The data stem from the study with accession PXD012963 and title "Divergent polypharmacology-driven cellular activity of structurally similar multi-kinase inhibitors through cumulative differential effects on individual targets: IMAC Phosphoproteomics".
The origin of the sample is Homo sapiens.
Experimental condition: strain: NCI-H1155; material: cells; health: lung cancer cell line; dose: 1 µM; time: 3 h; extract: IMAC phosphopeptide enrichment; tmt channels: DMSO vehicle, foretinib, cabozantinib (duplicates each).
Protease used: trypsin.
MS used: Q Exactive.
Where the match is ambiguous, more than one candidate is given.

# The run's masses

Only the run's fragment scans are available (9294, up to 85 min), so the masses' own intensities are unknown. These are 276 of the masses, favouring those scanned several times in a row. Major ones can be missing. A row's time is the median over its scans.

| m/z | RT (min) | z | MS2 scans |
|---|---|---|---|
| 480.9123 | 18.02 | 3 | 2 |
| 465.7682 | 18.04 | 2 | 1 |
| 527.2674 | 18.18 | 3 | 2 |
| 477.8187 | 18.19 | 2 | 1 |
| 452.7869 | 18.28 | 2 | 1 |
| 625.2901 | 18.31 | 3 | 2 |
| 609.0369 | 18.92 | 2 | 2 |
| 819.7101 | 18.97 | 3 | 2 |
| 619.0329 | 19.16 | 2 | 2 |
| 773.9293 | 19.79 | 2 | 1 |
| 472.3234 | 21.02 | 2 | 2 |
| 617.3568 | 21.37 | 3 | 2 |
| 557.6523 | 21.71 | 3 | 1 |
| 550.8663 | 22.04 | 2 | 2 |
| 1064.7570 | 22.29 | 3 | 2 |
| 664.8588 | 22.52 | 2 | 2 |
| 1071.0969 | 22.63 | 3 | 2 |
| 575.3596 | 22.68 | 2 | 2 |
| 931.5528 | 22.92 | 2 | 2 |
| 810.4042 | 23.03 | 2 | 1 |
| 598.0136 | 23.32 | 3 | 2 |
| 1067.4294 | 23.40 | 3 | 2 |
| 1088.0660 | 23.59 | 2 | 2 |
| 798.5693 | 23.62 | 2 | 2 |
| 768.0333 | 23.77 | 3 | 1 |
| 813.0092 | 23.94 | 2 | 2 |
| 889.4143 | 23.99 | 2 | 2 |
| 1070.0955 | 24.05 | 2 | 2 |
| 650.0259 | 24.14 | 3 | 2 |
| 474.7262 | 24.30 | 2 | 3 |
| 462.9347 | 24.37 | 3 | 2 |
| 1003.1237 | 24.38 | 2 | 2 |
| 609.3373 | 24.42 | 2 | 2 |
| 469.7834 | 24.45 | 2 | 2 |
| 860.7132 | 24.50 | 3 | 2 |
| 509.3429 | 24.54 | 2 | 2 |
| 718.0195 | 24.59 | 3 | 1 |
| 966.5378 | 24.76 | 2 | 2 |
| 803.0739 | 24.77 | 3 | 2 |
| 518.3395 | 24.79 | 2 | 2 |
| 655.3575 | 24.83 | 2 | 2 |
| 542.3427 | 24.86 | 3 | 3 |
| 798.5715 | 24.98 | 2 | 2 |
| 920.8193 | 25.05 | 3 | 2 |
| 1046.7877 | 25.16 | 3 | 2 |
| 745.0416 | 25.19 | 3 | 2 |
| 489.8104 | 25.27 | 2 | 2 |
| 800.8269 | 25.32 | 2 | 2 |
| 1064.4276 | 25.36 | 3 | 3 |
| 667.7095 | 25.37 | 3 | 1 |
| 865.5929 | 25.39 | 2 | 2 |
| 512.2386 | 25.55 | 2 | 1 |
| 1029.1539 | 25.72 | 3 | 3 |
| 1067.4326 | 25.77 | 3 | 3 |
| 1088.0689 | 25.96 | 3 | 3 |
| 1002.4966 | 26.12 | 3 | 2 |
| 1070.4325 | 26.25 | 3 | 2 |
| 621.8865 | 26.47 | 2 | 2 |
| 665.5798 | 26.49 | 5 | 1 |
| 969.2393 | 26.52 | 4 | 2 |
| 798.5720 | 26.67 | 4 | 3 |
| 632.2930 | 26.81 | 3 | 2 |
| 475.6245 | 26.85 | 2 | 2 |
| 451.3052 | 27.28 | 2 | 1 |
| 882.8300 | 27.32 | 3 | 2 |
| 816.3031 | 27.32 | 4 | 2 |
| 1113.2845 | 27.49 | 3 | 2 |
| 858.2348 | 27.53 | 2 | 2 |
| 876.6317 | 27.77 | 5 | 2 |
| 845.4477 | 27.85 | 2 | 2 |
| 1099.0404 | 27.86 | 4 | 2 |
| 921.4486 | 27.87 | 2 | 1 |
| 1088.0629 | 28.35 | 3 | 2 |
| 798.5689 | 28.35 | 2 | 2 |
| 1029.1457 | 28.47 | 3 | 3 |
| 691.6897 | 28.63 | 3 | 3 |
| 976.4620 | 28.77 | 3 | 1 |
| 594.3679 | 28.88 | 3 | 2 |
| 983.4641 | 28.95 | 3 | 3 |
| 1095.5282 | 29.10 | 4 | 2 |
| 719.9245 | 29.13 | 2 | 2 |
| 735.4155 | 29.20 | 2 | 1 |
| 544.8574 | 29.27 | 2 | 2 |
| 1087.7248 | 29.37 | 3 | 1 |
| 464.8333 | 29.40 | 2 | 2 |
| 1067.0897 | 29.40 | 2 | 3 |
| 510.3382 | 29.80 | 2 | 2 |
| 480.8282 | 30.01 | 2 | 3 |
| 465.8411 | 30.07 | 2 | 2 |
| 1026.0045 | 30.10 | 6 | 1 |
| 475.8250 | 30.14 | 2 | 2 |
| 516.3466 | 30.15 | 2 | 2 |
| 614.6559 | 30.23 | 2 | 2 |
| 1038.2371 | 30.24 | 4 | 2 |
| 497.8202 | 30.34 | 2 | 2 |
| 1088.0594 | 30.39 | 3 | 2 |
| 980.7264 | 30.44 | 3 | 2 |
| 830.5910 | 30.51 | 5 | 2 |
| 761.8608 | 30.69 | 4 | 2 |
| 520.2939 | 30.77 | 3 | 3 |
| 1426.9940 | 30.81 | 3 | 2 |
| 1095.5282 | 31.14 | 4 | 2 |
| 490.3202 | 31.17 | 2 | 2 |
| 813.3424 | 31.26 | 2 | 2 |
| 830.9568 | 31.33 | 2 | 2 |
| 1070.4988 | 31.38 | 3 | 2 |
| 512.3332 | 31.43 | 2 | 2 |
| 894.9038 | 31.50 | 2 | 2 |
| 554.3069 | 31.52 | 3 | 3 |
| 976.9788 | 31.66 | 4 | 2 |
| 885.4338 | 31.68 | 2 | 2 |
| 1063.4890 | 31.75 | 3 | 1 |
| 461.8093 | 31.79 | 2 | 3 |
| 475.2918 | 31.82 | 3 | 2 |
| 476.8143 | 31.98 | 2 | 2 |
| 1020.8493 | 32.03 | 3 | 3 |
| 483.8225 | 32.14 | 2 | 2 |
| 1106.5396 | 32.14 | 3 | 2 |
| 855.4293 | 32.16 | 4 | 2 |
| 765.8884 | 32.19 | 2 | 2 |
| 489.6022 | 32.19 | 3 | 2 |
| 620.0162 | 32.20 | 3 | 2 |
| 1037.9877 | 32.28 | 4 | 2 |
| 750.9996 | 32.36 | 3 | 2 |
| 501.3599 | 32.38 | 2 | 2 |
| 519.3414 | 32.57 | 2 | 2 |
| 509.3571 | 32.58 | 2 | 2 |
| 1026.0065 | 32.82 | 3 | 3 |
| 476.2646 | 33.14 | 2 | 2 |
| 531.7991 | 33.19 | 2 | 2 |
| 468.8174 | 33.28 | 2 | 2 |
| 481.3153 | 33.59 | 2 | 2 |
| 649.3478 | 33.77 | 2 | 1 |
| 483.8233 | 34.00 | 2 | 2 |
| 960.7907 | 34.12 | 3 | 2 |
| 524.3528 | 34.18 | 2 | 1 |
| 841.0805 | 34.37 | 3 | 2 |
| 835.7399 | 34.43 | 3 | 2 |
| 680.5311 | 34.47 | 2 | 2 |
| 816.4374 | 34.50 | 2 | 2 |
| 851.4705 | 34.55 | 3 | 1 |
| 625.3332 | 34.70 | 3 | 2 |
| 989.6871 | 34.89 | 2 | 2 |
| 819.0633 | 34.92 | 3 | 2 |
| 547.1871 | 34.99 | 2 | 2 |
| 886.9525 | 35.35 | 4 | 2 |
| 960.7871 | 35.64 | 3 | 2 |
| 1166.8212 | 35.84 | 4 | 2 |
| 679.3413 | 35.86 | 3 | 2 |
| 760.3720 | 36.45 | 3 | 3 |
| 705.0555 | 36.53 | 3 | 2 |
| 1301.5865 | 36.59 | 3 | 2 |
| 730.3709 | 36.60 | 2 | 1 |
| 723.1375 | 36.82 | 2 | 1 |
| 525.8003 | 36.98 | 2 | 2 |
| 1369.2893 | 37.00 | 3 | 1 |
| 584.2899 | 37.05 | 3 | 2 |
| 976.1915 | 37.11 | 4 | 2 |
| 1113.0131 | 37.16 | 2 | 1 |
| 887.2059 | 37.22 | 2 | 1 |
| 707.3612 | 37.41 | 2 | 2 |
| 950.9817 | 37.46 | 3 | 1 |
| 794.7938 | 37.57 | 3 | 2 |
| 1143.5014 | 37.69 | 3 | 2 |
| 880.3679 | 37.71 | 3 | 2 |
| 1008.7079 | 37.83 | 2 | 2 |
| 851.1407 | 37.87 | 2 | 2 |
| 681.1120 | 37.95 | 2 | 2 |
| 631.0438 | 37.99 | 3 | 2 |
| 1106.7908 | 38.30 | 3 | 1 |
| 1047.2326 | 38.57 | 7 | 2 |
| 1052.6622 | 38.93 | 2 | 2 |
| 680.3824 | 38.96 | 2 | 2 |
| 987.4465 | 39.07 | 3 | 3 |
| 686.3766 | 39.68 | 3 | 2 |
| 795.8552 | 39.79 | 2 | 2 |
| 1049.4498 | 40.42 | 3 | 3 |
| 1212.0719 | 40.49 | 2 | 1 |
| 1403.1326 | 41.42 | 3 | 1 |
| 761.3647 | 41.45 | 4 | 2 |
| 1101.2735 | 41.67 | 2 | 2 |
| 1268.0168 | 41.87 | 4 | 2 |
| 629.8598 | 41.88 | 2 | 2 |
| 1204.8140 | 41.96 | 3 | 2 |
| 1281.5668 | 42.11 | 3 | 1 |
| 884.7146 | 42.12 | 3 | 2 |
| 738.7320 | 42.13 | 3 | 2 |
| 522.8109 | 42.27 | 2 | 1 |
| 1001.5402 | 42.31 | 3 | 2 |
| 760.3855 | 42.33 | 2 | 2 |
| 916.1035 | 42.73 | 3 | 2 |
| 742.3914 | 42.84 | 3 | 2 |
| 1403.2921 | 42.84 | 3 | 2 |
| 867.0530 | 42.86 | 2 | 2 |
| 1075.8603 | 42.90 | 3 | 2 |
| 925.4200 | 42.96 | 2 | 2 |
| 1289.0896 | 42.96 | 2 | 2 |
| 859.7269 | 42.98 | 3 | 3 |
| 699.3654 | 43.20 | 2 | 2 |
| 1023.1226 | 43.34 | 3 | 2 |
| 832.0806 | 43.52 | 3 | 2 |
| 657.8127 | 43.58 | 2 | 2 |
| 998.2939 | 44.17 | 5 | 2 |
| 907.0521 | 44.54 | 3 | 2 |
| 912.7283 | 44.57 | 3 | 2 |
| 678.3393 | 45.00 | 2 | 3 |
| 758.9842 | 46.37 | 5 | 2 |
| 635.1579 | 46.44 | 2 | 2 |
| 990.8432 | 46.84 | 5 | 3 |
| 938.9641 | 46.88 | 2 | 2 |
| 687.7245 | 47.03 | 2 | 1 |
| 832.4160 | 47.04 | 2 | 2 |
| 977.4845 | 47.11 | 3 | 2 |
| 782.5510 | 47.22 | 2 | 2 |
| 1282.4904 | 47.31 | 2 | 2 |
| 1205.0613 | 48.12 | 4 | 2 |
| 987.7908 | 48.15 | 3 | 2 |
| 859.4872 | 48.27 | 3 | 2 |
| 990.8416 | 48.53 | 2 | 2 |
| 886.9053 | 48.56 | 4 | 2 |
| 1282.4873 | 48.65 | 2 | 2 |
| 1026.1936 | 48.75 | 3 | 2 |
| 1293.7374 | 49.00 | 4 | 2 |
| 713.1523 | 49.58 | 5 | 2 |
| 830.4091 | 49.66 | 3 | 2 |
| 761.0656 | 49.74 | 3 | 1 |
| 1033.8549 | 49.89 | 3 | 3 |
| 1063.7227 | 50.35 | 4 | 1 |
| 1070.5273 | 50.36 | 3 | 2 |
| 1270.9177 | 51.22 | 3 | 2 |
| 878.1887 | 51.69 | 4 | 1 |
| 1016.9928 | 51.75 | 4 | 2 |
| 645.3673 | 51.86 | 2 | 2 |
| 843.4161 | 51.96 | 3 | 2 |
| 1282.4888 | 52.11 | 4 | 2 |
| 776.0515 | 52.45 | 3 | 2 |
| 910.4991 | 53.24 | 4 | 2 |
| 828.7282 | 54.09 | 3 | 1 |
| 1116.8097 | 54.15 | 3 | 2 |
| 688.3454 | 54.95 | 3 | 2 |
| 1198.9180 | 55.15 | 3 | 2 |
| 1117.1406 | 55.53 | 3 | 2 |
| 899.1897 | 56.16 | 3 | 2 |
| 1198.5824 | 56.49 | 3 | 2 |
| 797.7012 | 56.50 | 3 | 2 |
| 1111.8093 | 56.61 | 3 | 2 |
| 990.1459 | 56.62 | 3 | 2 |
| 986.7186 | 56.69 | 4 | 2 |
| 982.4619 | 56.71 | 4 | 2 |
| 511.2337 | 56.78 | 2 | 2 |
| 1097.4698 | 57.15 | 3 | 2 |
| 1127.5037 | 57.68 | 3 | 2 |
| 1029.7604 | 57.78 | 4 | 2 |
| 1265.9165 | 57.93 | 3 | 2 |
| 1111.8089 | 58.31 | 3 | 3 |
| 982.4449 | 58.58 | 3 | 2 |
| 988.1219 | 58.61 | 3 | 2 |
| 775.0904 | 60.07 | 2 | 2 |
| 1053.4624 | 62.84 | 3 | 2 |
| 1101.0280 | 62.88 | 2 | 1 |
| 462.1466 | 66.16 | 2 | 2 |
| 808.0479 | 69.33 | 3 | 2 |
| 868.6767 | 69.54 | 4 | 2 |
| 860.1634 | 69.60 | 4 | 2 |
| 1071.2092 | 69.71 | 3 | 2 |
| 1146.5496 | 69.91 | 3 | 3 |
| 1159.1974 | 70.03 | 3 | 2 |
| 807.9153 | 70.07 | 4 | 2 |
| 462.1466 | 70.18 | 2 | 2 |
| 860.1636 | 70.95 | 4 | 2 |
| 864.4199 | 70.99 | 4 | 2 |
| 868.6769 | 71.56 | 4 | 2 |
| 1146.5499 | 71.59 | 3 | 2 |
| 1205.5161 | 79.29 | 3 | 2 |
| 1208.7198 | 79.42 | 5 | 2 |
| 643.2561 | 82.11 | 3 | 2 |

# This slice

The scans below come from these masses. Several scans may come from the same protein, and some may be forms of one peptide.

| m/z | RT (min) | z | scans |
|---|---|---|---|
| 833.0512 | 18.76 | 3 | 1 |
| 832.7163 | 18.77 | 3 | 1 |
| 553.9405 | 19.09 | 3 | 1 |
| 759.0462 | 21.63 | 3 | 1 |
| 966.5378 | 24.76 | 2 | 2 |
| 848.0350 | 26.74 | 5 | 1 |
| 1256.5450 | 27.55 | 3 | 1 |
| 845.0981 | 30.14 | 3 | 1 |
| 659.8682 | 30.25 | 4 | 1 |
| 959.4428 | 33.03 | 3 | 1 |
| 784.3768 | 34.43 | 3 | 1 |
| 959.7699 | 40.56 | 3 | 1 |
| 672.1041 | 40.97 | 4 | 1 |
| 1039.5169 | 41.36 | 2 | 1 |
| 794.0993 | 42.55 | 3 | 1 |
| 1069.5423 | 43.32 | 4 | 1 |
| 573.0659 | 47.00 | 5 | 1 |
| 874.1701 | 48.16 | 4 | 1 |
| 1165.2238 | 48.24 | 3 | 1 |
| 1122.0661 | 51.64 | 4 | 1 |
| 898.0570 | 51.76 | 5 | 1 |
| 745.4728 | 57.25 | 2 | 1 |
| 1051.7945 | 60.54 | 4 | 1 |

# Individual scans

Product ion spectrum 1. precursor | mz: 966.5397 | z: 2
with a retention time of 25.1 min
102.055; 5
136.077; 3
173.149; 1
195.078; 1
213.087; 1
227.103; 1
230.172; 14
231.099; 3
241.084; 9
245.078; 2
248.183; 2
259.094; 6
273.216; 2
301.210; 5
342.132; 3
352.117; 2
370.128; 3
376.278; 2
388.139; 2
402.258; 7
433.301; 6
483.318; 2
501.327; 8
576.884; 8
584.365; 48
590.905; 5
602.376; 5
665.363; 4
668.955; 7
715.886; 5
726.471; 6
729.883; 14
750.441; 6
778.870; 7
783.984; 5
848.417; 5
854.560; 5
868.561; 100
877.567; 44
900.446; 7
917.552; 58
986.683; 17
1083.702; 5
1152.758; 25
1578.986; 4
Possible sequences:
* [TMT6plex]-ATVT[Phospho]PS[Phospho]PVK[TMT6plex]GK[TMT6plex] (almost certain, 99%)
Protein: Nuclear ubiquitous casein and cyclin-dependent kinase substrate 1 (NUCKS1, Q9H1E3)
Ions assigned: 376.28 (y1+), 433.30 (y2+), 986.68 (y5+), 301.21 (b1+), 402.26 (b2+), 501.33 (b3+), 1152.76 (y7-H3PO4+), 576.88 (y7-H3PO4++), 483.32 (b3-H2O+), 584.37 (b4-H3PO4+), 848.42 (b6-H3PO4+), 273.22 (a1+), 917.55 (parent-H3PO4++), 230.17 (intact tag)

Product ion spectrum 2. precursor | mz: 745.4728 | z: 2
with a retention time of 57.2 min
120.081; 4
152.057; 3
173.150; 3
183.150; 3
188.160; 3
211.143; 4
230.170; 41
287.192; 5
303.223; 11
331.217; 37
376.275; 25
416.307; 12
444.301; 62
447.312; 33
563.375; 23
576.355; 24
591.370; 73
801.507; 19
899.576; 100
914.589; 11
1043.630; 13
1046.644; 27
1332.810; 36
Possible sequences:
* [TMT6plex]-TLFPLIEAK[TMT6plex] (almost certain, 99%)
Protein: X-ray repair cross-complementing protein 5 (XRCC5, P13010)
Ions assigned: 376.28 (y1+), 447.31 (y2+), 576.36 (y3+), 899.58 (y6+), 1046.64 (y7+), 331.22 (b1+), 444.30 (b2+), 591.37 (b3+), 801.51 (b5+), 914.59 (b6+), 1043.63 (b7+), 303.22 (a1+), 416.31 (a2+), 563.38 (a3+), 183.15 (internal PL-CO), 211.14 (internal PL), 120.08 (Imm-F), 230.17 (intact tag)

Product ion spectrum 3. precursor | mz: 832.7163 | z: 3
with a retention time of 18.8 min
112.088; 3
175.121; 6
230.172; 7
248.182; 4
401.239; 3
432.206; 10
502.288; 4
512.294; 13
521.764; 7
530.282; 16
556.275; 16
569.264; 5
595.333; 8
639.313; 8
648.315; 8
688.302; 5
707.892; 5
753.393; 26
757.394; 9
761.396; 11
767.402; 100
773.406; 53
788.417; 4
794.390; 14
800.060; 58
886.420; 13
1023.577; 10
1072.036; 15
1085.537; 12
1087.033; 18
Possible sequences:
* [TMT6plex]-GNEPGSDRS[Phospho]PS[Phospho]PK[TMT6plex]HPC[Carbamidomethyl]R (almost certain, 98%)
Protein: Isoform 5 of Regulation of nuclear pre-mRNA domain-containing protein 2 (RPRD2, Q5VT52-5)
Ions assigned: 175.12 (y1+), 432.21 (y3+), 569.26 (y4+), 1023.58 (y6+), 512.29 (y6++), 401.24 (b2+), 530.28 (b3+), 886.42 (b7+), 521.76 (b8++), 595.33 (y8-H3PO4++), 556.28 (b9-H3PO4++), 688.30 (b11-H3PO4++), 502.29 (a3+), 800.06 (parent-H3PO4+++), 112.09 (Imm-R-NH3), 230.17 (intact tag)

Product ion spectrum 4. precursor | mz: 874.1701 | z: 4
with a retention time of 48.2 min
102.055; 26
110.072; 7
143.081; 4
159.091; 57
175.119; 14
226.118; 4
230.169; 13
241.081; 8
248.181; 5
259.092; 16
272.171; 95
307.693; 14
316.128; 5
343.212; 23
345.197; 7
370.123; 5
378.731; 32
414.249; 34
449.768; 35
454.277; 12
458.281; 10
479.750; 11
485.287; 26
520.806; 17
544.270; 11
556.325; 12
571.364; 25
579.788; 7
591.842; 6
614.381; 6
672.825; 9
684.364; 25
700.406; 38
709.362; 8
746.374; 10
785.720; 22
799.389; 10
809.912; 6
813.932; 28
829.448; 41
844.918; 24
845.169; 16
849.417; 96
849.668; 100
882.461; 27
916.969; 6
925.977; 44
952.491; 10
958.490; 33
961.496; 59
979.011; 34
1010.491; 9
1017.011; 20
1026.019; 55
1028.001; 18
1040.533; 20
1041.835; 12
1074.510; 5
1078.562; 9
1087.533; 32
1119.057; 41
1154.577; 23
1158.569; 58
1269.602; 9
Possible sequences:
* [TMT6plex]-DLLEEEEAWEASHK[TMT6plex]NDLQDTEIS[Phospho]PR as its M+1 isotope (almost certain, 99%)
Protein: E3 ubiquitin-protein ligase RAD18 (RAD18, Q9NS91)
Ions assigned: 175.12 (y1+), 272.17 (y2+), 1010.49 (y15++), 345.20 (b1+), 458.28 (b2+), 571.36 (b3+), 700.41 (b4+), 829.45 (b5+), 958.49 (b6+), 1087.53 (b7+), 1158.57 (b8+), 709.36 (b14+++), 785.72 (b16+++), 1074.51 (b23+++), 454.28 (y4-H3PO4+), 684.36 (y6-H3PO4+), 799.39 (y7-H3PO4+), 1040.53 (y9-H3PO4+), 1269.60 (y11-H3PO4+), 813.93 (y12-H3PO4++), 882.46 (y13-H3PO4++), 925.98 (y14-H3PO4++), 961.50 (y15-H3PO4++), 1026.02 (y16-H3PO4++), 1119.06 (y17-H3PO4++), 1154.58 (y18-H3PO4++), 849.42 (parent-H3PO4++++), 241.08 (internal EE-H2O), 259.09 (internal EE), 316.13 (internal WE), 102.06 (Imm-E), 110.07 (Imm-H), 159.09 (Imm-W), 230.17 (intact tag), 849.67 (parent-H3PO4++++ 13C)

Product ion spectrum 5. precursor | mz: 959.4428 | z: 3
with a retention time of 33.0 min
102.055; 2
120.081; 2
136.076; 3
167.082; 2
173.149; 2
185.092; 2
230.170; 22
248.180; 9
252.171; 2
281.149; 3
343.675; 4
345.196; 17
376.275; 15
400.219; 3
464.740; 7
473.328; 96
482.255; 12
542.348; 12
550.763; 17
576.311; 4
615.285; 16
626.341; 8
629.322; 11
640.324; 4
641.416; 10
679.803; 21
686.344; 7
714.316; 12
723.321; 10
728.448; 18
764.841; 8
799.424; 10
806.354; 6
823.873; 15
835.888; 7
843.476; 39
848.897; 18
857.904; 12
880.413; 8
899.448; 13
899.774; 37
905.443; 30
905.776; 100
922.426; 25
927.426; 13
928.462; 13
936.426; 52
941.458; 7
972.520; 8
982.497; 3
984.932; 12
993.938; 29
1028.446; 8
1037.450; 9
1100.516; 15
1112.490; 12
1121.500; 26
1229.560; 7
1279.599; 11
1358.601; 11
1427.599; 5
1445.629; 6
Possible sequences:
* [TMT6plex]-DHFGLEGDEESTM[Oxidation]LEDSVS[Phospho]PK[TMT6plex] (almost certain, 99%)
Protein: Talin-1 (TLN1, Q9Y490)
Ions assigned: 376.28 (y1+), 473.33 (y2+), 640.32 (y3+), 941.46 (y6+), 345.20 (b1+), 482.26 (b2+), 629.32 (b3+), 686.34 (b4+), 343.68 (b4++), 799.42 (b5+), 400.22 (b5++), 928.46 (b6+), 464.74 (b6++), 1100.52 (b8+), 550.76 (b8++), 1229.56 (b9+), 615.29 (b9++), 1358.60 (b10+), 679.80 (b10++), 1445.63 (b11+), 723.32 (b11++), 542.35 (y3-H3PO4+), 641.42 (y4-H3PO4+), 728.45 (y5-H3PO4+), 843.48 (y6-H3PO4+), 972.52 (y7-H3PO4+), 714.32 (b11-H2O++), 764.84 (b12-H2O++), 102.06 (Imm-E), 120.08 (Imm-F), 230.17 (intact tag)

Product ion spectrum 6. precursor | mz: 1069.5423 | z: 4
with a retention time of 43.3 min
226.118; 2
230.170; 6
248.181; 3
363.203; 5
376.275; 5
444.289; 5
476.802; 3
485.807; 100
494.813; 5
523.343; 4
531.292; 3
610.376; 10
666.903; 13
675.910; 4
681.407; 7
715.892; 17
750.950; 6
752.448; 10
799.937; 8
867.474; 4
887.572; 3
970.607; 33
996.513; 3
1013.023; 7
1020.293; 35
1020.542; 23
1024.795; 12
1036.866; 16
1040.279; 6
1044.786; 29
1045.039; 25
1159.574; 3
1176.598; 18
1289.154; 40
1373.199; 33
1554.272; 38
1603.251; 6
Possible sequences:
* [TMT6plex]-AK[TMT6plex]TQT[Phospho]PPVS[Phospho]PAPQPTEERLPSSPVYEDAASFK[TMT6plex] as its M+2 isotope (highly likely, 90%)
Protein: Src substrate cortactin (CTTN, Q14247)
Ions assigned: 376.28 (y1+), 523.34 (y2+), 610.38 (y3+), 681.41 (y4+), 752.45 (y5+), 867.47 (y6+), 996.51 (y7+), 1159.57 (y8+), 1013.02 (y16++), 1176.60 (y19++), 1289.15 (y21++), 1373.20 (y23++), 887.57 (b4+), 444.29 (b4++), 970.61 (b5-H3PO4+), 485.81 (b5-H3PO4++), 715.89 (b9-H3PO4++), 799.94 (b11-H3PO4++), 226.12 (internal PQ), 230.17 (intact tag)

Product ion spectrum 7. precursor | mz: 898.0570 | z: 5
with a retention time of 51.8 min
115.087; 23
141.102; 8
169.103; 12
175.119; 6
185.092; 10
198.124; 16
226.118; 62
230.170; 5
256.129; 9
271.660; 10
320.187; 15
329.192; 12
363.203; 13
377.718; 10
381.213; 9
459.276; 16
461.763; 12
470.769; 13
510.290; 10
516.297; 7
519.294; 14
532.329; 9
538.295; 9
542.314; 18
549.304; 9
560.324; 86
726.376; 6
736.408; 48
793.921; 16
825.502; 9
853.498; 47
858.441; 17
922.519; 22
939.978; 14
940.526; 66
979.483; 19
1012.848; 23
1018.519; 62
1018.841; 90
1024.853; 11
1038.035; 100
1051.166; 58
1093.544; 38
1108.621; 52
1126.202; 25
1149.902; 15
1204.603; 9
Possible sequences:
* [TMT6plex]-TQTPPVSPAPQPTEERLPSS[Phospho]PVYEDAASFK[TMT6plex]AELSYR as its M+2 isotope (more likely than not, 75%)
* [TMT6plex]-TQTPPVSPAPQPTEERLPS[Phospho]SPVYEDAASFK[TMT6plex]AELSYR as its M+2 isotope (less likely, 5%)
* something else (less likely, 20%)
Same sequence; the site is what is uncertain.
Protein: Src substrate cortactin (CTTN, Q14247)
Ions assigned (top candidate): 175.12 (y1+), 538.30 (y4+), 736.41 (y11++), 793.92 (y12++), 858.44 (y13++), 939.98 (y14++), 1038.04 (y16++), 1051.17 (y25+++), 1126.20 (y27+++), 1149.90 (y28+++), 459.28 (b2+), 560.32 (b3+), 853.50 (b6+), 940.53 (b7+), 1108.62 (b9+), 542.31 (b3-H2O+), 922.52 (b7-H2O+), 532.33 (a3+), 825.50 (a6+), 185.09 (internal SP), 198.12 (internal PQ-CO), 226.12 (internal PQ), 256.13 (internal SPA), 381.21 (internal PPVS), 549.30 (internal PPVSPA), 726.38 (internal PTEERL), 230.17 (intact tag)

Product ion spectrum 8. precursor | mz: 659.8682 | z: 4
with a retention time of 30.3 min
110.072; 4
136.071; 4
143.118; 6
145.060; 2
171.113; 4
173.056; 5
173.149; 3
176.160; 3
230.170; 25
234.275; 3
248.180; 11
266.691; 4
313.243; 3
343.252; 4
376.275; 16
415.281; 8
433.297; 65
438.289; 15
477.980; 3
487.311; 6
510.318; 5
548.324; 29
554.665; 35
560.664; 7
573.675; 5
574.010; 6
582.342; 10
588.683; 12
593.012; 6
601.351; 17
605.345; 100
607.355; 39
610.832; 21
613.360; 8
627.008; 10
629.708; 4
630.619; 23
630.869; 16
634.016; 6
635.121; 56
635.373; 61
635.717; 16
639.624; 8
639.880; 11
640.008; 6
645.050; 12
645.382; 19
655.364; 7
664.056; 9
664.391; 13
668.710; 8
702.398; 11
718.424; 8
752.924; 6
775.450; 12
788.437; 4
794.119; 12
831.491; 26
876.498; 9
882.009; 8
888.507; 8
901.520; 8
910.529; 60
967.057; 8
Possible sequences:
* [TMT6plex]-IK[TMT6plex]EK[TMT6plex]GS[Phospho]FSDTGLGDGK[TMT6plex] as its M+1 isotope (about even, 50%)
* [TMT6plex]-IK[TMT6plex]EK[TMT6plex]GSFS[Phospho]DTGLGDGK[TMT6plex] as its M+1 isotope (about even, 45%)
Same sequence; the site is what is uncertain.
Protein: Thyroid hormone receptor-associated protein 3 (THRAP3, Q9Y2W1)
Ions assigned (top candidate): 376.28 (y1+), 433.30 (y2+), 548.32 (y3+), 605.35 (y4+), 718.42 (y5+), 775.45 (y6+), 876.50 (y7+), 343.25 (b1+), 415.28 (b3++), 640.01 (b11+++), 831.49 (b9-H3PO4++), 882.01 (b10-H3PO4++), 910.53 (b11-H3PO4++), 635.12 (parent-H3PO4++++), 655.36 (parent-NH3++++), 143.12 (internal GL-CO), 145.06 (internal GD-CO), 171.11 (internal GL), 173.06 (internal GD), 230.17 (intact tag), 635.37 (parent-H3PO4++++ 13C)

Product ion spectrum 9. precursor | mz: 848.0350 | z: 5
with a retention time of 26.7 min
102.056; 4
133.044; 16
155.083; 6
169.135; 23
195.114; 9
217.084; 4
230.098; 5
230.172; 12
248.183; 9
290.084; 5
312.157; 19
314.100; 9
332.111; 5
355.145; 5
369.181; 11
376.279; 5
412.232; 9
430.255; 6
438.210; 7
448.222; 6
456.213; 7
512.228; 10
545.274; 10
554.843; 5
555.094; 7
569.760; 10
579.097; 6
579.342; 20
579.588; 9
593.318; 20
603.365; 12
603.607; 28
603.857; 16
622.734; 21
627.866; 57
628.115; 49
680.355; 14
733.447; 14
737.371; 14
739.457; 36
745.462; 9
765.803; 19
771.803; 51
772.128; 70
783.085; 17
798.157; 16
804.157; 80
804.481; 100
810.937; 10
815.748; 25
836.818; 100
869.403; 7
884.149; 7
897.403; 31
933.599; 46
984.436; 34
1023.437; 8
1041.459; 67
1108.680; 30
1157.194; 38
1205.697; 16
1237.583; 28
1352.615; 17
Possible sequences:
* [TMT6plex]-EAYSGC[Carbamidomethyl]SGPVDSEC[Carbamidomethyl]PPPPSS[Phospho]PVHK[TMT6plex]AELEK[TMT6plex]K[TMT6plex] (more likely than not, 70%)
* [TMT6plex]-EAYSGC[Carbamidomethyl]SGPVDSEC[Carbamidomethyl]PPPPS[Phospho]SPVHK[TMT6plex]AELEK[TMT6plex]K[TMT6plex] (less likely, 20%)
Same sequence; the site is what is uncertain.
Protein: Actin filament-associated protein 1 (AFAP1, Q8N556)
Ions assigned (top candidate): 376.28 (y1+), 933.60 (y10++), 622.73 (y10+++), 836.82 (y16+++), 430.26 (b2+), 593.32 (b3+), 680.36 (b4+), 737.37 (b5+), 897.40 (b6+), 984.44 (b7+), 1041.46 (b8+), 1237.58 (b10+), 1352.62 (b11+), 1108.68 (y14-H3PO4++), 312.16 (internal PVD), 314.10 (internal DSE-H2O), 332.11 (internal DSE), 355.15 (internal C[Carbamidomethyl]PP), 369.18 (internal GPVD), 102.06 (Imm-E), 133.04 (Imm-C(cam)), 230.17 (intact tag)

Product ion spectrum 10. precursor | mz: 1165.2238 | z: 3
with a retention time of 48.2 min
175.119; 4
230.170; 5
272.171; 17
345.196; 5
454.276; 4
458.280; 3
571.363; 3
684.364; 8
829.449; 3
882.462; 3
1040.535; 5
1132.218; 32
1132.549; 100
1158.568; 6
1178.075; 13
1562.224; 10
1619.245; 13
Possible sequences:
* [TMT6plex]-DLLEEEEAWEASHK[TMT6plex]NDLQDTEIS[Phospho]PR as its M+1 isotope (highly likely, 90%)
Protein: E3 ubiquitin-protein ligase RAD18 (RAD18, Q9NS91)
Ions assigned: 175.12 (y1+), 272.17 (y2+), 345.20 (b1+), 458.28 (b2+), 571.36 (b3+), 829.45 (b5+), 1158.57 (b8+), 1178.08 (b16++), 454.28 (y4-H3PO4+), 684.36 (y6-H3PO4+), 1040.54 (y9-H3PO4+), 882.46 (y13-H3PO4++), 1132.22 (parent-H3PO4+++), 230.17 (intact tag), 1132.55 (parent-H3PO4+++ 13C)

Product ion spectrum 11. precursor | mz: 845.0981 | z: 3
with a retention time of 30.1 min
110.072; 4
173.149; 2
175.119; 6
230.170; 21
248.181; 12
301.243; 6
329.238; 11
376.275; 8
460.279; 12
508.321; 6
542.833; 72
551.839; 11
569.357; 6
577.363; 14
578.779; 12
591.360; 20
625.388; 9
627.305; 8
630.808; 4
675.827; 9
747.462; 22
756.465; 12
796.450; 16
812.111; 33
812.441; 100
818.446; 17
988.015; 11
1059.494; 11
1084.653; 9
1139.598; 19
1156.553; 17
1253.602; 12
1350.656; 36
Possible sequences:
* [TMT6plex]-VMPTK[TMT6plex]S[Phospho]PPPPGGGNLGMNSR as its M+1 isotope (highly likely, 90%)
Protein: Myocyte-specific enhancer factor 2A (MEF2A, Q02078)
Ions assigned: 175.12 (y1+), 1059.49 (y11+), 1156.55 (y12+), 578.78 (y12++), 1253.60 (y13+), 627.31 (y13++), 1350.66 (y14+), 675.83 (y14++), 329.24 (b1+), 460.28 (b2+), 508.32 (b5++), 988.02 (y18-H3PO4++), 1084.65 (b6-H3PO4+), 542.83 (b6-H3PO4++), 591.36 (b7-H3PO4++), 301.24 (a1+), 812.11 (parent-H3PO4+++), 230.17 (intact tag), 812.44 (parent-H3PO4+++ 13C)

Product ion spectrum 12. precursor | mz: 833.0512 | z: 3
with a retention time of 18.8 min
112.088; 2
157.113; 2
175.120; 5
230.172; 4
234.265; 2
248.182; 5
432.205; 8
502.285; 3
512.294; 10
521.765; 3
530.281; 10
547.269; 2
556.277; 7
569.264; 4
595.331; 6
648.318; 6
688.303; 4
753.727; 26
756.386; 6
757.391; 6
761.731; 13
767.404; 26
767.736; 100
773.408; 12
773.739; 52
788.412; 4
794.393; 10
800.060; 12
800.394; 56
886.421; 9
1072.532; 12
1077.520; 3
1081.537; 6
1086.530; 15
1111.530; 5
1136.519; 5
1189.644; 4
Possible sequences:
* [TMT6plex]-GNEPGSDRS[Phospho]PS[Phospho]PK[TMT6plex]HPC[Carbamidomethyl]R as its M+1 isotope (almost certain, 98%)
Protein: Isoform 5 of Regulation of nuclear pre-mRNA domain-containing protein 2 (RPRD2, Q5VT52-5)
Ions assigned: 175.12 (y1+), 432.21 (y3+), 569.26 (y4+), 512.29 (y6++), 530.28 (b3+), 886.42 (b7+), 521.77 (b8++), 1189.64 (y8-H3PO4+), 595.33 (y8-H3PO4++), 1111.53 (b9-H3PO4+), 556.28 (b9-H3PO4++), 688.30 (b11-H3PO4++), 502.29 (a3+), 800.06 (parent-H3PO4+++), 112.09 (Imm-R-NH3), 230.17 (intact tag), 800.39 (parent-H3PO4+++ 13C)

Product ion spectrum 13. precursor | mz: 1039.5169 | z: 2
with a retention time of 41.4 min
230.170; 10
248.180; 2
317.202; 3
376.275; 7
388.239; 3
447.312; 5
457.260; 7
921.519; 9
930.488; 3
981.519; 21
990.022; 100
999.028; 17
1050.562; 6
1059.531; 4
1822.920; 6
Possible sequences:
* [TMT6plex]-SAS[Phospho]SSWLEGTSTQAK[TMT6plex] (more likely than not, 75%)
* [TMT6plex]-SASS[Phospho]SWLEGTSTQAK[TMT6plex] (less likely, 15%)
* [TMT6plex]-SASSS[Phospho]WLEGTSTQAK[TMT6plex] (less likely, 10%)
Same sequence; the site is what is uncertain.
Protein: Protein phosphatase 1 regulatory subunit 12C (PPP1R12C, Q9BZL4)
Ions assigned (top candidate): 376.28 (y1+), 447.31 (y2+), 921.52 (y7+), 1050.56 (y8+), 317.20 (b1+), 388.24 (b2+), 457.26 (b3-H3PO4+), 930.49 (b7-H3PO4+), 1059.53 (b8-H3PO4+), 230.17 (intact tag)

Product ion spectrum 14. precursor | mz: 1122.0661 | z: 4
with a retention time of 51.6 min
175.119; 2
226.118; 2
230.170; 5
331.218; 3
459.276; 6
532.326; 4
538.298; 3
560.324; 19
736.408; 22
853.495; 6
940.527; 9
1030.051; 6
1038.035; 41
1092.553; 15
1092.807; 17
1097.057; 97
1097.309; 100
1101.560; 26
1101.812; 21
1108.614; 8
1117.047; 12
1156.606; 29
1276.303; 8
Possible sequences:
* [TMT6plex]-TQTPPVSPAPQPTEERLPSS[Phospho]PVYEDAASFK[TMT6plex]AELSYR as its M+1 isotope (highly likely, 85%)
* something else (less likely, 15%)
Protein: Src substrate cortactin (CTTN, Q14247)
Ions assigned: 175.12 (y1+), 538.30 (y4+), 736.41 (y11++), 1038.04 (y16++), 331.22 (b1+), 459.28 (b2+), 560.32 (b3+), 853.50 (b6+), 940.53 (b7+), 1108.61 (b9+), 1030.05 (b17++), 1156.61 (b20-H3PO4++), 532.33 (a3+), 1097.31 (parent-H3PO4++++), 226.12 (internal PQ), 230.17 (intact tag)

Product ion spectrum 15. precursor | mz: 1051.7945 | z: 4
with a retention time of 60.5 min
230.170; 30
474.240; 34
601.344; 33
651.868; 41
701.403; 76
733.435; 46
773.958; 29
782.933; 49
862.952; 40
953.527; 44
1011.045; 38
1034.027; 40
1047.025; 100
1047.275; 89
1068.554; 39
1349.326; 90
Possible sequences:
* [TMT6plex]-EDIQK[TMT6plex]ETVYC[Carbamidomethyl]LNDDDETEVLK[TMT6plex]EDIIQGFR as its M+2 isotope (highly likely, 90%)
Protein: X-ray repair cross-complementing protein 5 (XRCC5, P13010)
Ions assigned: 733.44 (y6+), 773.96 (y11++), 953.53 (y14++), 1011.05 (y15++), 1068.55 (y16++), 474.24 (b2+), 601.34 (b6++), 651.87 (b7++), 701.40 (b8++), 782.93 (b9++), 862.95 (b10++), 1034.03 (b13++), 1047.03 (parent-NH3++++), 230.17 (intact tag), 1047.28 (parent-NH3++++ 13C)

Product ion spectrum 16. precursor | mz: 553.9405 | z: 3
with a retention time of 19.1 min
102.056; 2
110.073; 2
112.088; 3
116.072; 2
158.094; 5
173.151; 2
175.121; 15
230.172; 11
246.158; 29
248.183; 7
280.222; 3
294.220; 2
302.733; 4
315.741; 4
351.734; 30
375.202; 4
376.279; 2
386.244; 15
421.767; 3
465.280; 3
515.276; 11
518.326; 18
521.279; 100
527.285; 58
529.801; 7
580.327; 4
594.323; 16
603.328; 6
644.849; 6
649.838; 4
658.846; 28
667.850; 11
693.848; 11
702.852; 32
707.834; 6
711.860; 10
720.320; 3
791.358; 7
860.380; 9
Possible sequences:
* [TMT6plex]-K[TMT6plex]DS[Phospho]ASEEEAR (almost certain, 99%)
Protein: Cell growth-regulating nucleolar protein (LYAR, Q9NX58)
Ions assigned: 175.12 (y1+), 246.16 (y2+), 375.20 (y3+), 720.32 (y6+), 791.36 (y7+), 294.22 (b1++), 351.73 (b2++), 707.83 (b8++), 158.09 (y1-NH3+), 860.38 (y8-H3PO4+), 386.24 (b3-H3PO4++), 421.77 (b4-H3PO4++), 465.28 (b5-H3PO4++), 529.80 (b6-H3PO4++), 594.32 (b7-H3PO4++), 658.85 (b8-H3PO4++), 521.28 (parent-H3PO4+++), 102.06 (Imm-E), 112.09 (Imm-R-NH3), 230.17 (intact tag)

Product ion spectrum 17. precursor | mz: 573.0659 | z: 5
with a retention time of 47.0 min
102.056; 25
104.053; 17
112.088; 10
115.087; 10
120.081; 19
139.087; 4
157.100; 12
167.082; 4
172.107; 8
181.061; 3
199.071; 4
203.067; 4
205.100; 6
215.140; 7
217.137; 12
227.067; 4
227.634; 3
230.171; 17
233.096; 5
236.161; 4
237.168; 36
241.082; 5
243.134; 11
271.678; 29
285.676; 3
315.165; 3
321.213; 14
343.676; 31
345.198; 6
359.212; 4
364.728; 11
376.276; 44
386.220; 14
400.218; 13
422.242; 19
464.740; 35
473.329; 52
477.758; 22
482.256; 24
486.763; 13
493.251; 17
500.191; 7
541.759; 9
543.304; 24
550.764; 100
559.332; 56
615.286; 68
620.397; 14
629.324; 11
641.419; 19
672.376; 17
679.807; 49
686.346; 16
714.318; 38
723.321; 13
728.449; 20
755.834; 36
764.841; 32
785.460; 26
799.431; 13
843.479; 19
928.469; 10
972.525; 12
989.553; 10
Possible sequences:
* [TMT6plex]-DHFGLEGDEESTMLEDSVS[Phospho]PK[TMT6plex] as its M+1 isotope (almost certain, 98%)
Protein: Talin-1 (TLN1, Q9Y490)
Ions assigned: 376.28 (y1+), 473.33 (y2+), 237.17 (y2++), 345.20 (b1+), 482.26 (b2+), 629.32 (b3+), 315.17 (b3++), 686.35 (b4+), 343.68 (b4++), 799.43 (b5+), 400.22 (b5++), 928.47 (b6+), 464.74 (b6++), 493.25 (b7++), 550.76 (b8++), 615.29 (b9++), 679.81 (b10++), 723.32 (b11++), 271.68 (y3-H3PO4++), 641.42 (y4-H3PO4+), 321.21 (y4-H3PO4++), 728.45 (y5-H3PO4+), 364.73 (y5-H3PO4++), 843.48 (y6-H3PO4+), 422.24 (y6-H3PO4++), 972.53 (y7-H3PO4+), 486.76 (y7-H3PO4++), 543.30 (y8-H3PO4++), 541.76 (b8-H2O++), 714.32 (b11-H2O++), 764.84 (b12-H2O++), 203.07 (internal DS), 205.10 (internal TM-CO), 215.14 (internal LE-CO), 233.10 (internal TM), 243.13 (internal LE), 102.06 (Imm-E), 104.05 (Imm-M), 120.08 (Imm-F), 230.17 (intact tag)

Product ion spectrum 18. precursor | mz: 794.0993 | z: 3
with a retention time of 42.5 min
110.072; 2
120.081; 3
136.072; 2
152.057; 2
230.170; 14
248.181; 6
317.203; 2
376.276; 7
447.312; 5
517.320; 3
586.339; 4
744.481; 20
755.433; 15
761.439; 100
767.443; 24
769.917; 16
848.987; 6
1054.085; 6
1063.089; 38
Possible sequences:
* [TMT6plex]-STVS[Phospho]ETFMSK[TMT6plex]PSIAK[TMT6plex] (more likely than not, 75%)
* [TMT6plex]-STVSETFMS[Phospho]K[TMT6plex]PSIAK[TMT6plex] (less likely, 5%)
* something else (less likely, 20%)
Same sequence; the site is what is uncertain.
Protein: SLIT-ROBO Rho GTPase-activating protein 2 (SRGAP2, O75044) (or a close relative)
Ions assigned (top candidate): 376.28 (y1+), 447.31 (y2+), 744.48 (y5+), 848.99 (y11++), 317.20 (b1+), 517.32 (b3+), 586.34 (b4-H3PO4+), 769.92 (b10-H3PO4++), 761.44 (parent-H3PO4+++), 120.08 (Imm-F), 230.17 (intact tag)

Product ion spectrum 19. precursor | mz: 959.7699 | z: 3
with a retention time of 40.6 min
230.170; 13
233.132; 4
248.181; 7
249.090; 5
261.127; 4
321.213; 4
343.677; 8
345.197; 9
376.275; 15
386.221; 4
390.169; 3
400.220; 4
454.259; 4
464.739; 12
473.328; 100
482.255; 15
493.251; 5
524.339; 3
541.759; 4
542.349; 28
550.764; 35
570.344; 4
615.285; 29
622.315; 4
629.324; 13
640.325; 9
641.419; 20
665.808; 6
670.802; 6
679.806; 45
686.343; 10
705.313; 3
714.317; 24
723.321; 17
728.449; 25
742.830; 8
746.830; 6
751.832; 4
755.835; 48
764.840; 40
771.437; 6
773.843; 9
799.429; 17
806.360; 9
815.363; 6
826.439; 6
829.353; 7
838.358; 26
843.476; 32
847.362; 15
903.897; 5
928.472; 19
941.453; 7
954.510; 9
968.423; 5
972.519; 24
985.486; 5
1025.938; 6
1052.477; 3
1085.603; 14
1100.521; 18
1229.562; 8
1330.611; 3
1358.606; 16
Possible sequences:
* [TMT6plex]-DHFGLEGDEESTM[Oxidation]LEDSVS[Phospho]PK[TMT6plex] as its M+1 isotope (almost certain, 99%)
Protein: Talin-1 (TLN1, Q9Y490)
Ions assigned: 376.28 (y1+), 473.33 (y2+), 640.33 (y3+), 941.45 (y6+), 1330.61 (y9+), 665.81 (y9++), 345.20 (b1+), 482.26 (b2+), 629.32 (b3+), 686.34 (b4+), 343.68 (b4++), 799.43 (b5+), 400.22 (b5++), 928.47 (b6+), 464.74 (b6++), 985.49 (b7+), 493.25 (b7++), 1100.52 (b8+), 550.76 (b8++), 1229.56 (b9+), 615.29 (b9++), 1358.61 (b10+), 679.81 (b10++), 723.32 (b11++), 773.84 (b12++), 847.36 (b13++), 903.90 (b14++), 968.42 (b15++), 1025.94 (b16++), 542.35 (y3-H3PO4+), 622.32 (y3-H2O+), 641.42 (y4-H3PO4+), 321.21 (y4-H3PO4++), 728.45 (y5-H3PO4+), 843.48 (y6-H3PO4+), 972.52 (y7-H3PO4+), 1052.48 (y7-H2O+), 1085.60 (y8-H3PO4+), 815.36 (y12-H2O++), 541.76 (b8-H2O++), 670.80 (b10-H2O++), 714.32 (b11-H2O++), 764.84 (b12-H2O++), 838.36 (b13-H2O++), 454.26 (a2+), 771.44 (a5+), 233.13 (internal M[Oxidation]L-CO), 249.09 (internal TM[Oxidation]), 261.13 (internal M[Oxidation]L), 390.17 (internal M[Oxidation]LE), 230.17 (intact tag)

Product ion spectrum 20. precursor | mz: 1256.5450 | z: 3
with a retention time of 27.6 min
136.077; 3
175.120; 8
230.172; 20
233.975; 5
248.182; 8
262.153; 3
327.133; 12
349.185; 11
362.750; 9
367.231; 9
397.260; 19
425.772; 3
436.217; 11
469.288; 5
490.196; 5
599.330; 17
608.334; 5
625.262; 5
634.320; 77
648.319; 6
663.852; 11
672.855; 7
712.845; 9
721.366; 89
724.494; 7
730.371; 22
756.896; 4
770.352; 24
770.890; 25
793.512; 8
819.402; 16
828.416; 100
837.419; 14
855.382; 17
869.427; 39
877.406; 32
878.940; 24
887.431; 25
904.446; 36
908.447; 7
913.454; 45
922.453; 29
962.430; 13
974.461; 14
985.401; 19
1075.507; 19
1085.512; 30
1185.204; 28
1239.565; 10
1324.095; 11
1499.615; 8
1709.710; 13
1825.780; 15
Possible sequences:
* [TMT6plex]-HK[TMT6plex]S[Phospho]GSMEEDVDTSPGGDYYTSPSS[Phospho]PTSSSR as its M+1 isotope (more likely than not, 80%)
* something else (less likely, 20%)
Protein: Nuclear factor 1 C-type (NFIC, P08651), if the peptide is right
Ions assigned: 175.12 (y1+), 262.15 (y2+), 349.19 (y3+), 436.22 (y4+), 634.32 (y6+), 985.40 (y9+), 1499.62 (y13+), 367.23 (b1+), 724.49 (b2+), 362.75 (b2++), 648.32 (b7++), 712.85 (b8++), 770.35 (b9++), 877.41 (b11++), 1709.71 (b27++), 887.43 (y9-H3PO4+), 974.46 (y10-H3PO4+), 1075.51 (y11-H3PO4+), 793.51 (b3-H3PO4+), 397.26 (b3-H3PO4++), 425.77 (b4-H3PO4++), 469.29 (b5-H3PO4++), 599.33 (b7-H3PO4++), 663.85 (b8-H3PO4++), 721.37 (b9-H3PO4++), 770.89 (b10-H3PO4++), 828.42 (b11-H3PO4++), 878.94 (b12-H3PO4++), 922.45 (b13-H3PO4++), 962.43 (b13-H2O++), 1085.51 (b17-H3PO4++), 327.13 (internal PGGD), 490.20 (internal PGGDY), 136.08 (Imm-Y), 230.17 (intact tag)

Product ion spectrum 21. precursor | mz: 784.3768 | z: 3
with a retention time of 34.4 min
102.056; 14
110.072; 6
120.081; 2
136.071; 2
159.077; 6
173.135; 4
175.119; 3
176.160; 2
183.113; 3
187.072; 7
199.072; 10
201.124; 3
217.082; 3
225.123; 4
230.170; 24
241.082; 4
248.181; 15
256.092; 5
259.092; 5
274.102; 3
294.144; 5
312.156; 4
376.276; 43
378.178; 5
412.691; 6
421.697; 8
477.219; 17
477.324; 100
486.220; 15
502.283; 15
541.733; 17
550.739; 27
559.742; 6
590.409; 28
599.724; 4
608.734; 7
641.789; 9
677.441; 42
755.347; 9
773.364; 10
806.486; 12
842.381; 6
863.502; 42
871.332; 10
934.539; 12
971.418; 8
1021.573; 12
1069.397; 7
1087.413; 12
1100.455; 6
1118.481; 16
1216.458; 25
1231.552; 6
Possible sequences:
* [TMT6plex]-GTNS[Phospho]SDSEELSAGESITK[TMT6plex] as its M+1 isotope (about even, 55%)
* [TMT6plex]-GTNSS[Phospho]DSEELSAGESITK[TMT6plex] as its M+1 isotope (about even, 45%)
Same sequence; the site is what is uncertain.
Protein: AT-rich interactive domain-containing protein 4B (ARID4B, Q4LE39)
Ions assigned (top candidate): 376.28 (y1+), 477.32 (y2+), 590.41 (y3+), 677.44 (y4+), 806.49 (y5+), 863.50 (y6+), 934.54 (y7+), 1021.57 (y8+), 502.28 (b3+), 871.33 (b6+), 1087.41 (b8+), 1216.46 (b9+), 773.36 (b6-H3PO4+), 1069.40 (b8-H2O+), 1118.48 (b9-H3PO4+), 1231.55 (b10-H3PO4+), 159.08 (internal SA), 183.11 (internal LS-H2O), 187.07 (internal GE), 199.07 (internal SE-H2O), 201.12 (internal LS), 217.08 (internal SE), 241.08 (internal EE-H2O), 256.09 (internal GES-H2O), 259.09 (internal EE), 274.10 (internal GES), 102.06 (Imm-E), 230.17 (intact tag)

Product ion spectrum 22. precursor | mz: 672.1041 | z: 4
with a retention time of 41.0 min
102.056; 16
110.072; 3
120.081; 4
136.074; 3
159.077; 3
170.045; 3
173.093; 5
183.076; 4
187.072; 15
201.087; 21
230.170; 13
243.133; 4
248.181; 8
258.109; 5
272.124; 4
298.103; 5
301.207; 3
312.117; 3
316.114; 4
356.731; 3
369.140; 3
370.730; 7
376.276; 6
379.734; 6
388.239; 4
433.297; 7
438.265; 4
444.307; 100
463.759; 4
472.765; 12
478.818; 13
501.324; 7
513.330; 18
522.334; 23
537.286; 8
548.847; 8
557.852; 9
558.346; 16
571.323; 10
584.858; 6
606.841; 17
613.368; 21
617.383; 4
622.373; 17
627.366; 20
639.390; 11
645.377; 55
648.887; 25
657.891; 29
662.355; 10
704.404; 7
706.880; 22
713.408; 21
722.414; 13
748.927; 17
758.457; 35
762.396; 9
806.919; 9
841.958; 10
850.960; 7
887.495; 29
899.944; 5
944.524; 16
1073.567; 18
Possible sequences:
* [TMT6plex]-ASLGSLEGEAEAEASS[Phospho]PK[TMT6plex]GK[TMT6plex] (highly likely, 95%)
Protein: Neuroblast differentiation-associated protein AHNAK (AHNAK, Q09666)
Ions assigned: 376.28 (y1+), 433.30 (y2+), 444.31 (y4++), 571.32 (y6++), 606.84 (y7++), 706.88 (y9++), 806.92 (y11++), 899.94 (y13++), 301.21 (b1+), 388.24 (b2+), 501.32 (b3+), 558.35 (b4+), 645.38 (b5+), 758.46 (b6+), 887.50 (b7+), 944.52 (b8+), 1073.57 (b9+), 478.82 (y5-H3PO4++), 522.33 (y6-H3PO4++), 557.85 (y7-H3PO4++), 622.37 (y8-H3PO4++), 662.36 (y8-H2O++), 657.89 (y9-H3PO4++), 722.41 (y10-H3PO4++), 762.40 (y10-H2O++), 850.96 (y13-H3PO4++), 627.37 (b5-H2O+), 617.38 (a5+), 159.08 (internal AS), 173.09 (internal EA-CO), 183.08 (internal EA-H2O), 187.07 (internal EG), 201.09 (internal EA), 243.13 (internal LE), 258.11 (internal GEA), 272.12 (internal AEA), 298.10 (internal EGE-H2O), 316.11 (internal EGE), 102.06 (Imm-E), 230.17 (intact tag)

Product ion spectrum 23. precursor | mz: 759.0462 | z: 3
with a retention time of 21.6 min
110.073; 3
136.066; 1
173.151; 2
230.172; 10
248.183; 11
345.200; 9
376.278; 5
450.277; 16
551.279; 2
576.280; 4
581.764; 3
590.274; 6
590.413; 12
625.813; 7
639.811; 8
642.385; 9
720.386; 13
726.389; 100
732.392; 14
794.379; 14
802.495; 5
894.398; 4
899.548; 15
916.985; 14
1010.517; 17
Possible sequences:
* [TMT6plex]-DHS[Phospho]NNDREVPPDLTK[TMT6plex] (almost certain, 99%)
Protein: THO complex subunit 2 (THOC2, Q8NI27)
Ions assigned: 376.28 (y1+), 590.41 (y3+), 802.50 (y5+), 899.55 (y6+), 450.28 (y6++), 642.39 (y9++), 345.20 (b1+), 916.99 (y14-H3PO4++), 551.28 (b3-H3PO4+), 894.40 (b6-H3PO4+), 590.27 (b8-H3PO4++), 639.81 (b9-H3PO4++), 794.38 (b12-H3PO4++), 726.39 (parent-H3PO4+++), 110.07 (Imm-H), 230.17 (intact tag)

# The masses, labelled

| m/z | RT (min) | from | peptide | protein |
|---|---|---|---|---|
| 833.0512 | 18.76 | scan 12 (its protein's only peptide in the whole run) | [TMT6plex]-GNEPGSDRS[Phospho]PS[Phospho]PK[TMT6plex]HPC[Carbamidomethyl]R as its M+1 isotope | RPRD2 (rests on one peptide) |
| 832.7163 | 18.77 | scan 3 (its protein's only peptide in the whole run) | [TMT6plex]-GNEPGSDRS[Phospho]PS[Phospho]PK[TMT6plex]HPC[Carbamidomethyl]R | RPRD2 (rests on one peptide) |
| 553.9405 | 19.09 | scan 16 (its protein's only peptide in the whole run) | [TMT6plex]-K[TMT6plex]DS[Phospho]ASEEEAR | LYAR (rests on one peptide) |
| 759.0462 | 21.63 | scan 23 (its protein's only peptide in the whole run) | [TMT6plex]-DHS[Phospho]NNDREVPPDLTK[TMT6plex] | THOC2 (rests on one peptide) |
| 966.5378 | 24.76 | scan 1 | [TMT6plex]-ATVT[Phospho]PS[Phospho]PVK[TMT6plex]GK[TMT6plex] | NUCKS1 |
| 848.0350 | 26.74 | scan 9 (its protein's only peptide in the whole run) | [TMT6plex]-EAYSGC[Carbamidomethyl]SGPVDSEC[Carbamidomethyl]PPPPSS[Phospho]PVHK[TMT6plex]AELEK[TMT6plex]K[TMT6plex] (site uncertain) | AFAP1 (rests on one peptide) |
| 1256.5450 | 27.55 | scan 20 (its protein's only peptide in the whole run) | [TMT6plex]-HK[TMT6plex]S[Phospho]GSMEEDVDTSPGGDYYTSPSS[Phospho]PTSSSR as its M+1 isotope (uncertain) | NFIC, if the peptide is right (rests on one peptide) |
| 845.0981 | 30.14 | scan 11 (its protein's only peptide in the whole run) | [TMT6plex]-VMPTK[TMT6plex]S[Phospho]PPPPGGGNLGMNSR as its M+1 isotope | MEF2A (rests on one peptide) |
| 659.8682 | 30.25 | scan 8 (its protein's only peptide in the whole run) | [TMT6plex]-IK[TMT6plex]EK[TMT6plex]GS[Phospho]FSDTGLGDGK[TMT6plex] as its M+1 isotope (site uncertain) | THRAP3 (rests on one peptide) |
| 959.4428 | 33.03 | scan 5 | [TMT6plex]-DHFGLEGDEESTM[Oxidation]LEDSVS[Phospho]PK[TMT6plex] | TLN1 |
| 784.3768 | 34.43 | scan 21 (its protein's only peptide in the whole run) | [TMT6plex]-GTNS[Phospho]SDSEELSAGESITK[TMT6plex] as its M+1 isotope (site uncertain) | ARID4B (rests on one peptide) |
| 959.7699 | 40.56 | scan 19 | [TMT6plex]-DHFGLEGDEESTM[Oxidation]LEDSVS[Phospho]PK[TMT6plex] as its M+1 isotope | TLN1 |
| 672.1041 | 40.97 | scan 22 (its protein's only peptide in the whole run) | [TMT6plex]-ASLGSLEGEAEAEASS[Phospho]PK[TMT6plex]GK[TMT6plex] | AHNAK (rests on one peptide) |
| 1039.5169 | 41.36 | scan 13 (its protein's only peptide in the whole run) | [TMT6plex]-SAS[Phospho]SSWLEGTSTQAK[TMT6plex] (site uncertain) | PPP1R12C (rests on one peptide) |
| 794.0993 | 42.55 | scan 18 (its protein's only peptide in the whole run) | [TMT6plex]-STVS[Phospho]ETFMSK[TMT6plex]PSIAK[TMT6plex] (site uncertain) | SRGAP2 (or a close relative) (rests on one peptide) |
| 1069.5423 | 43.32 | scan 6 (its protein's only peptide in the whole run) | [TMT6plex]-AK[TMT6plex]TQT[Phospho]PPVS[Phospho]PAPQPTEERLPSSPVYEDAASFK[TMT6plex] as its M+2 isotope | CTTN (rests on one peptide) |
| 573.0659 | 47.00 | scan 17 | [TMT6plex]-DHFGLEGDEESTMLEDSVS[Phospho]PK[TMT6plex] as its M+1 isotope | TLN1 |
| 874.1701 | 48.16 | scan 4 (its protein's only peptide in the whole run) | [TMT6plex]-DLLEEEEAWEASHK[TMT6plex]NDLQDTEIS[Phospho]PR as its M+1 isotope | RAD18 (rests on one peptide) |
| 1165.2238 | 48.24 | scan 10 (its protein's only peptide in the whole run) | [TMT6plex]-DLLEEEEAWEASHK[TMT6plex]NDLQDTEIS[Phospho]PR as its M+1 isotope | RAD18 (rests on one peptide) |
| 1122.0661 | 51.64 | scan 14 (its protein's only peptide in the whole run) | [TMT6plex]-TQTPPVSPAPQPTEERLPSS[Phospho]PVYEDAASFK[TMT6plex]AELSYR as its M+1 isotope | CTTN (rests on one peptide) |
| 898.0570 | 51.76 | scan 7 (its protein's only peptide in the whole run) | [TMT6plex]-TQTPPVSPAPQPTEERLPSS[Phospho]PVYEDAASFK[TMT6plex]AELSYR as its M+2 isotope (site uncertain) | CTTN (rests on one peptide) |
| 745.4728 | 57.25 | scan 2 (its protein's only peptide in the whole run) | [TMT6plex]-TLFPLIEAK[TMT6plex] | XRCC5 (rests on one peptide) |
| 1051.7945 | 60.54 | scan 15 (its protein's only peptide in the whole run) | [TMT6plex]-EDIQK[TMT6plex]ETVYC[Carbamidomethyl]LNDDDETEVLK[TMT6plex]EDIIQGFR as its M+2 isotope | XRCC5 (rests on one peptide) |

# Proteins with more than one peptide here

- Scans 2 and 15: 2 peptides of X-ray repair cross-complementing protein 5 (XRCC5, P13010). These scans cover residues 287-315 and 535-543 of its 732 residues.
- Scans 6, 7 and 14: 2 peptides of Src substrate cortactin (CTTN, Q14247). These scans cover residues 397-434 of its 550 residues.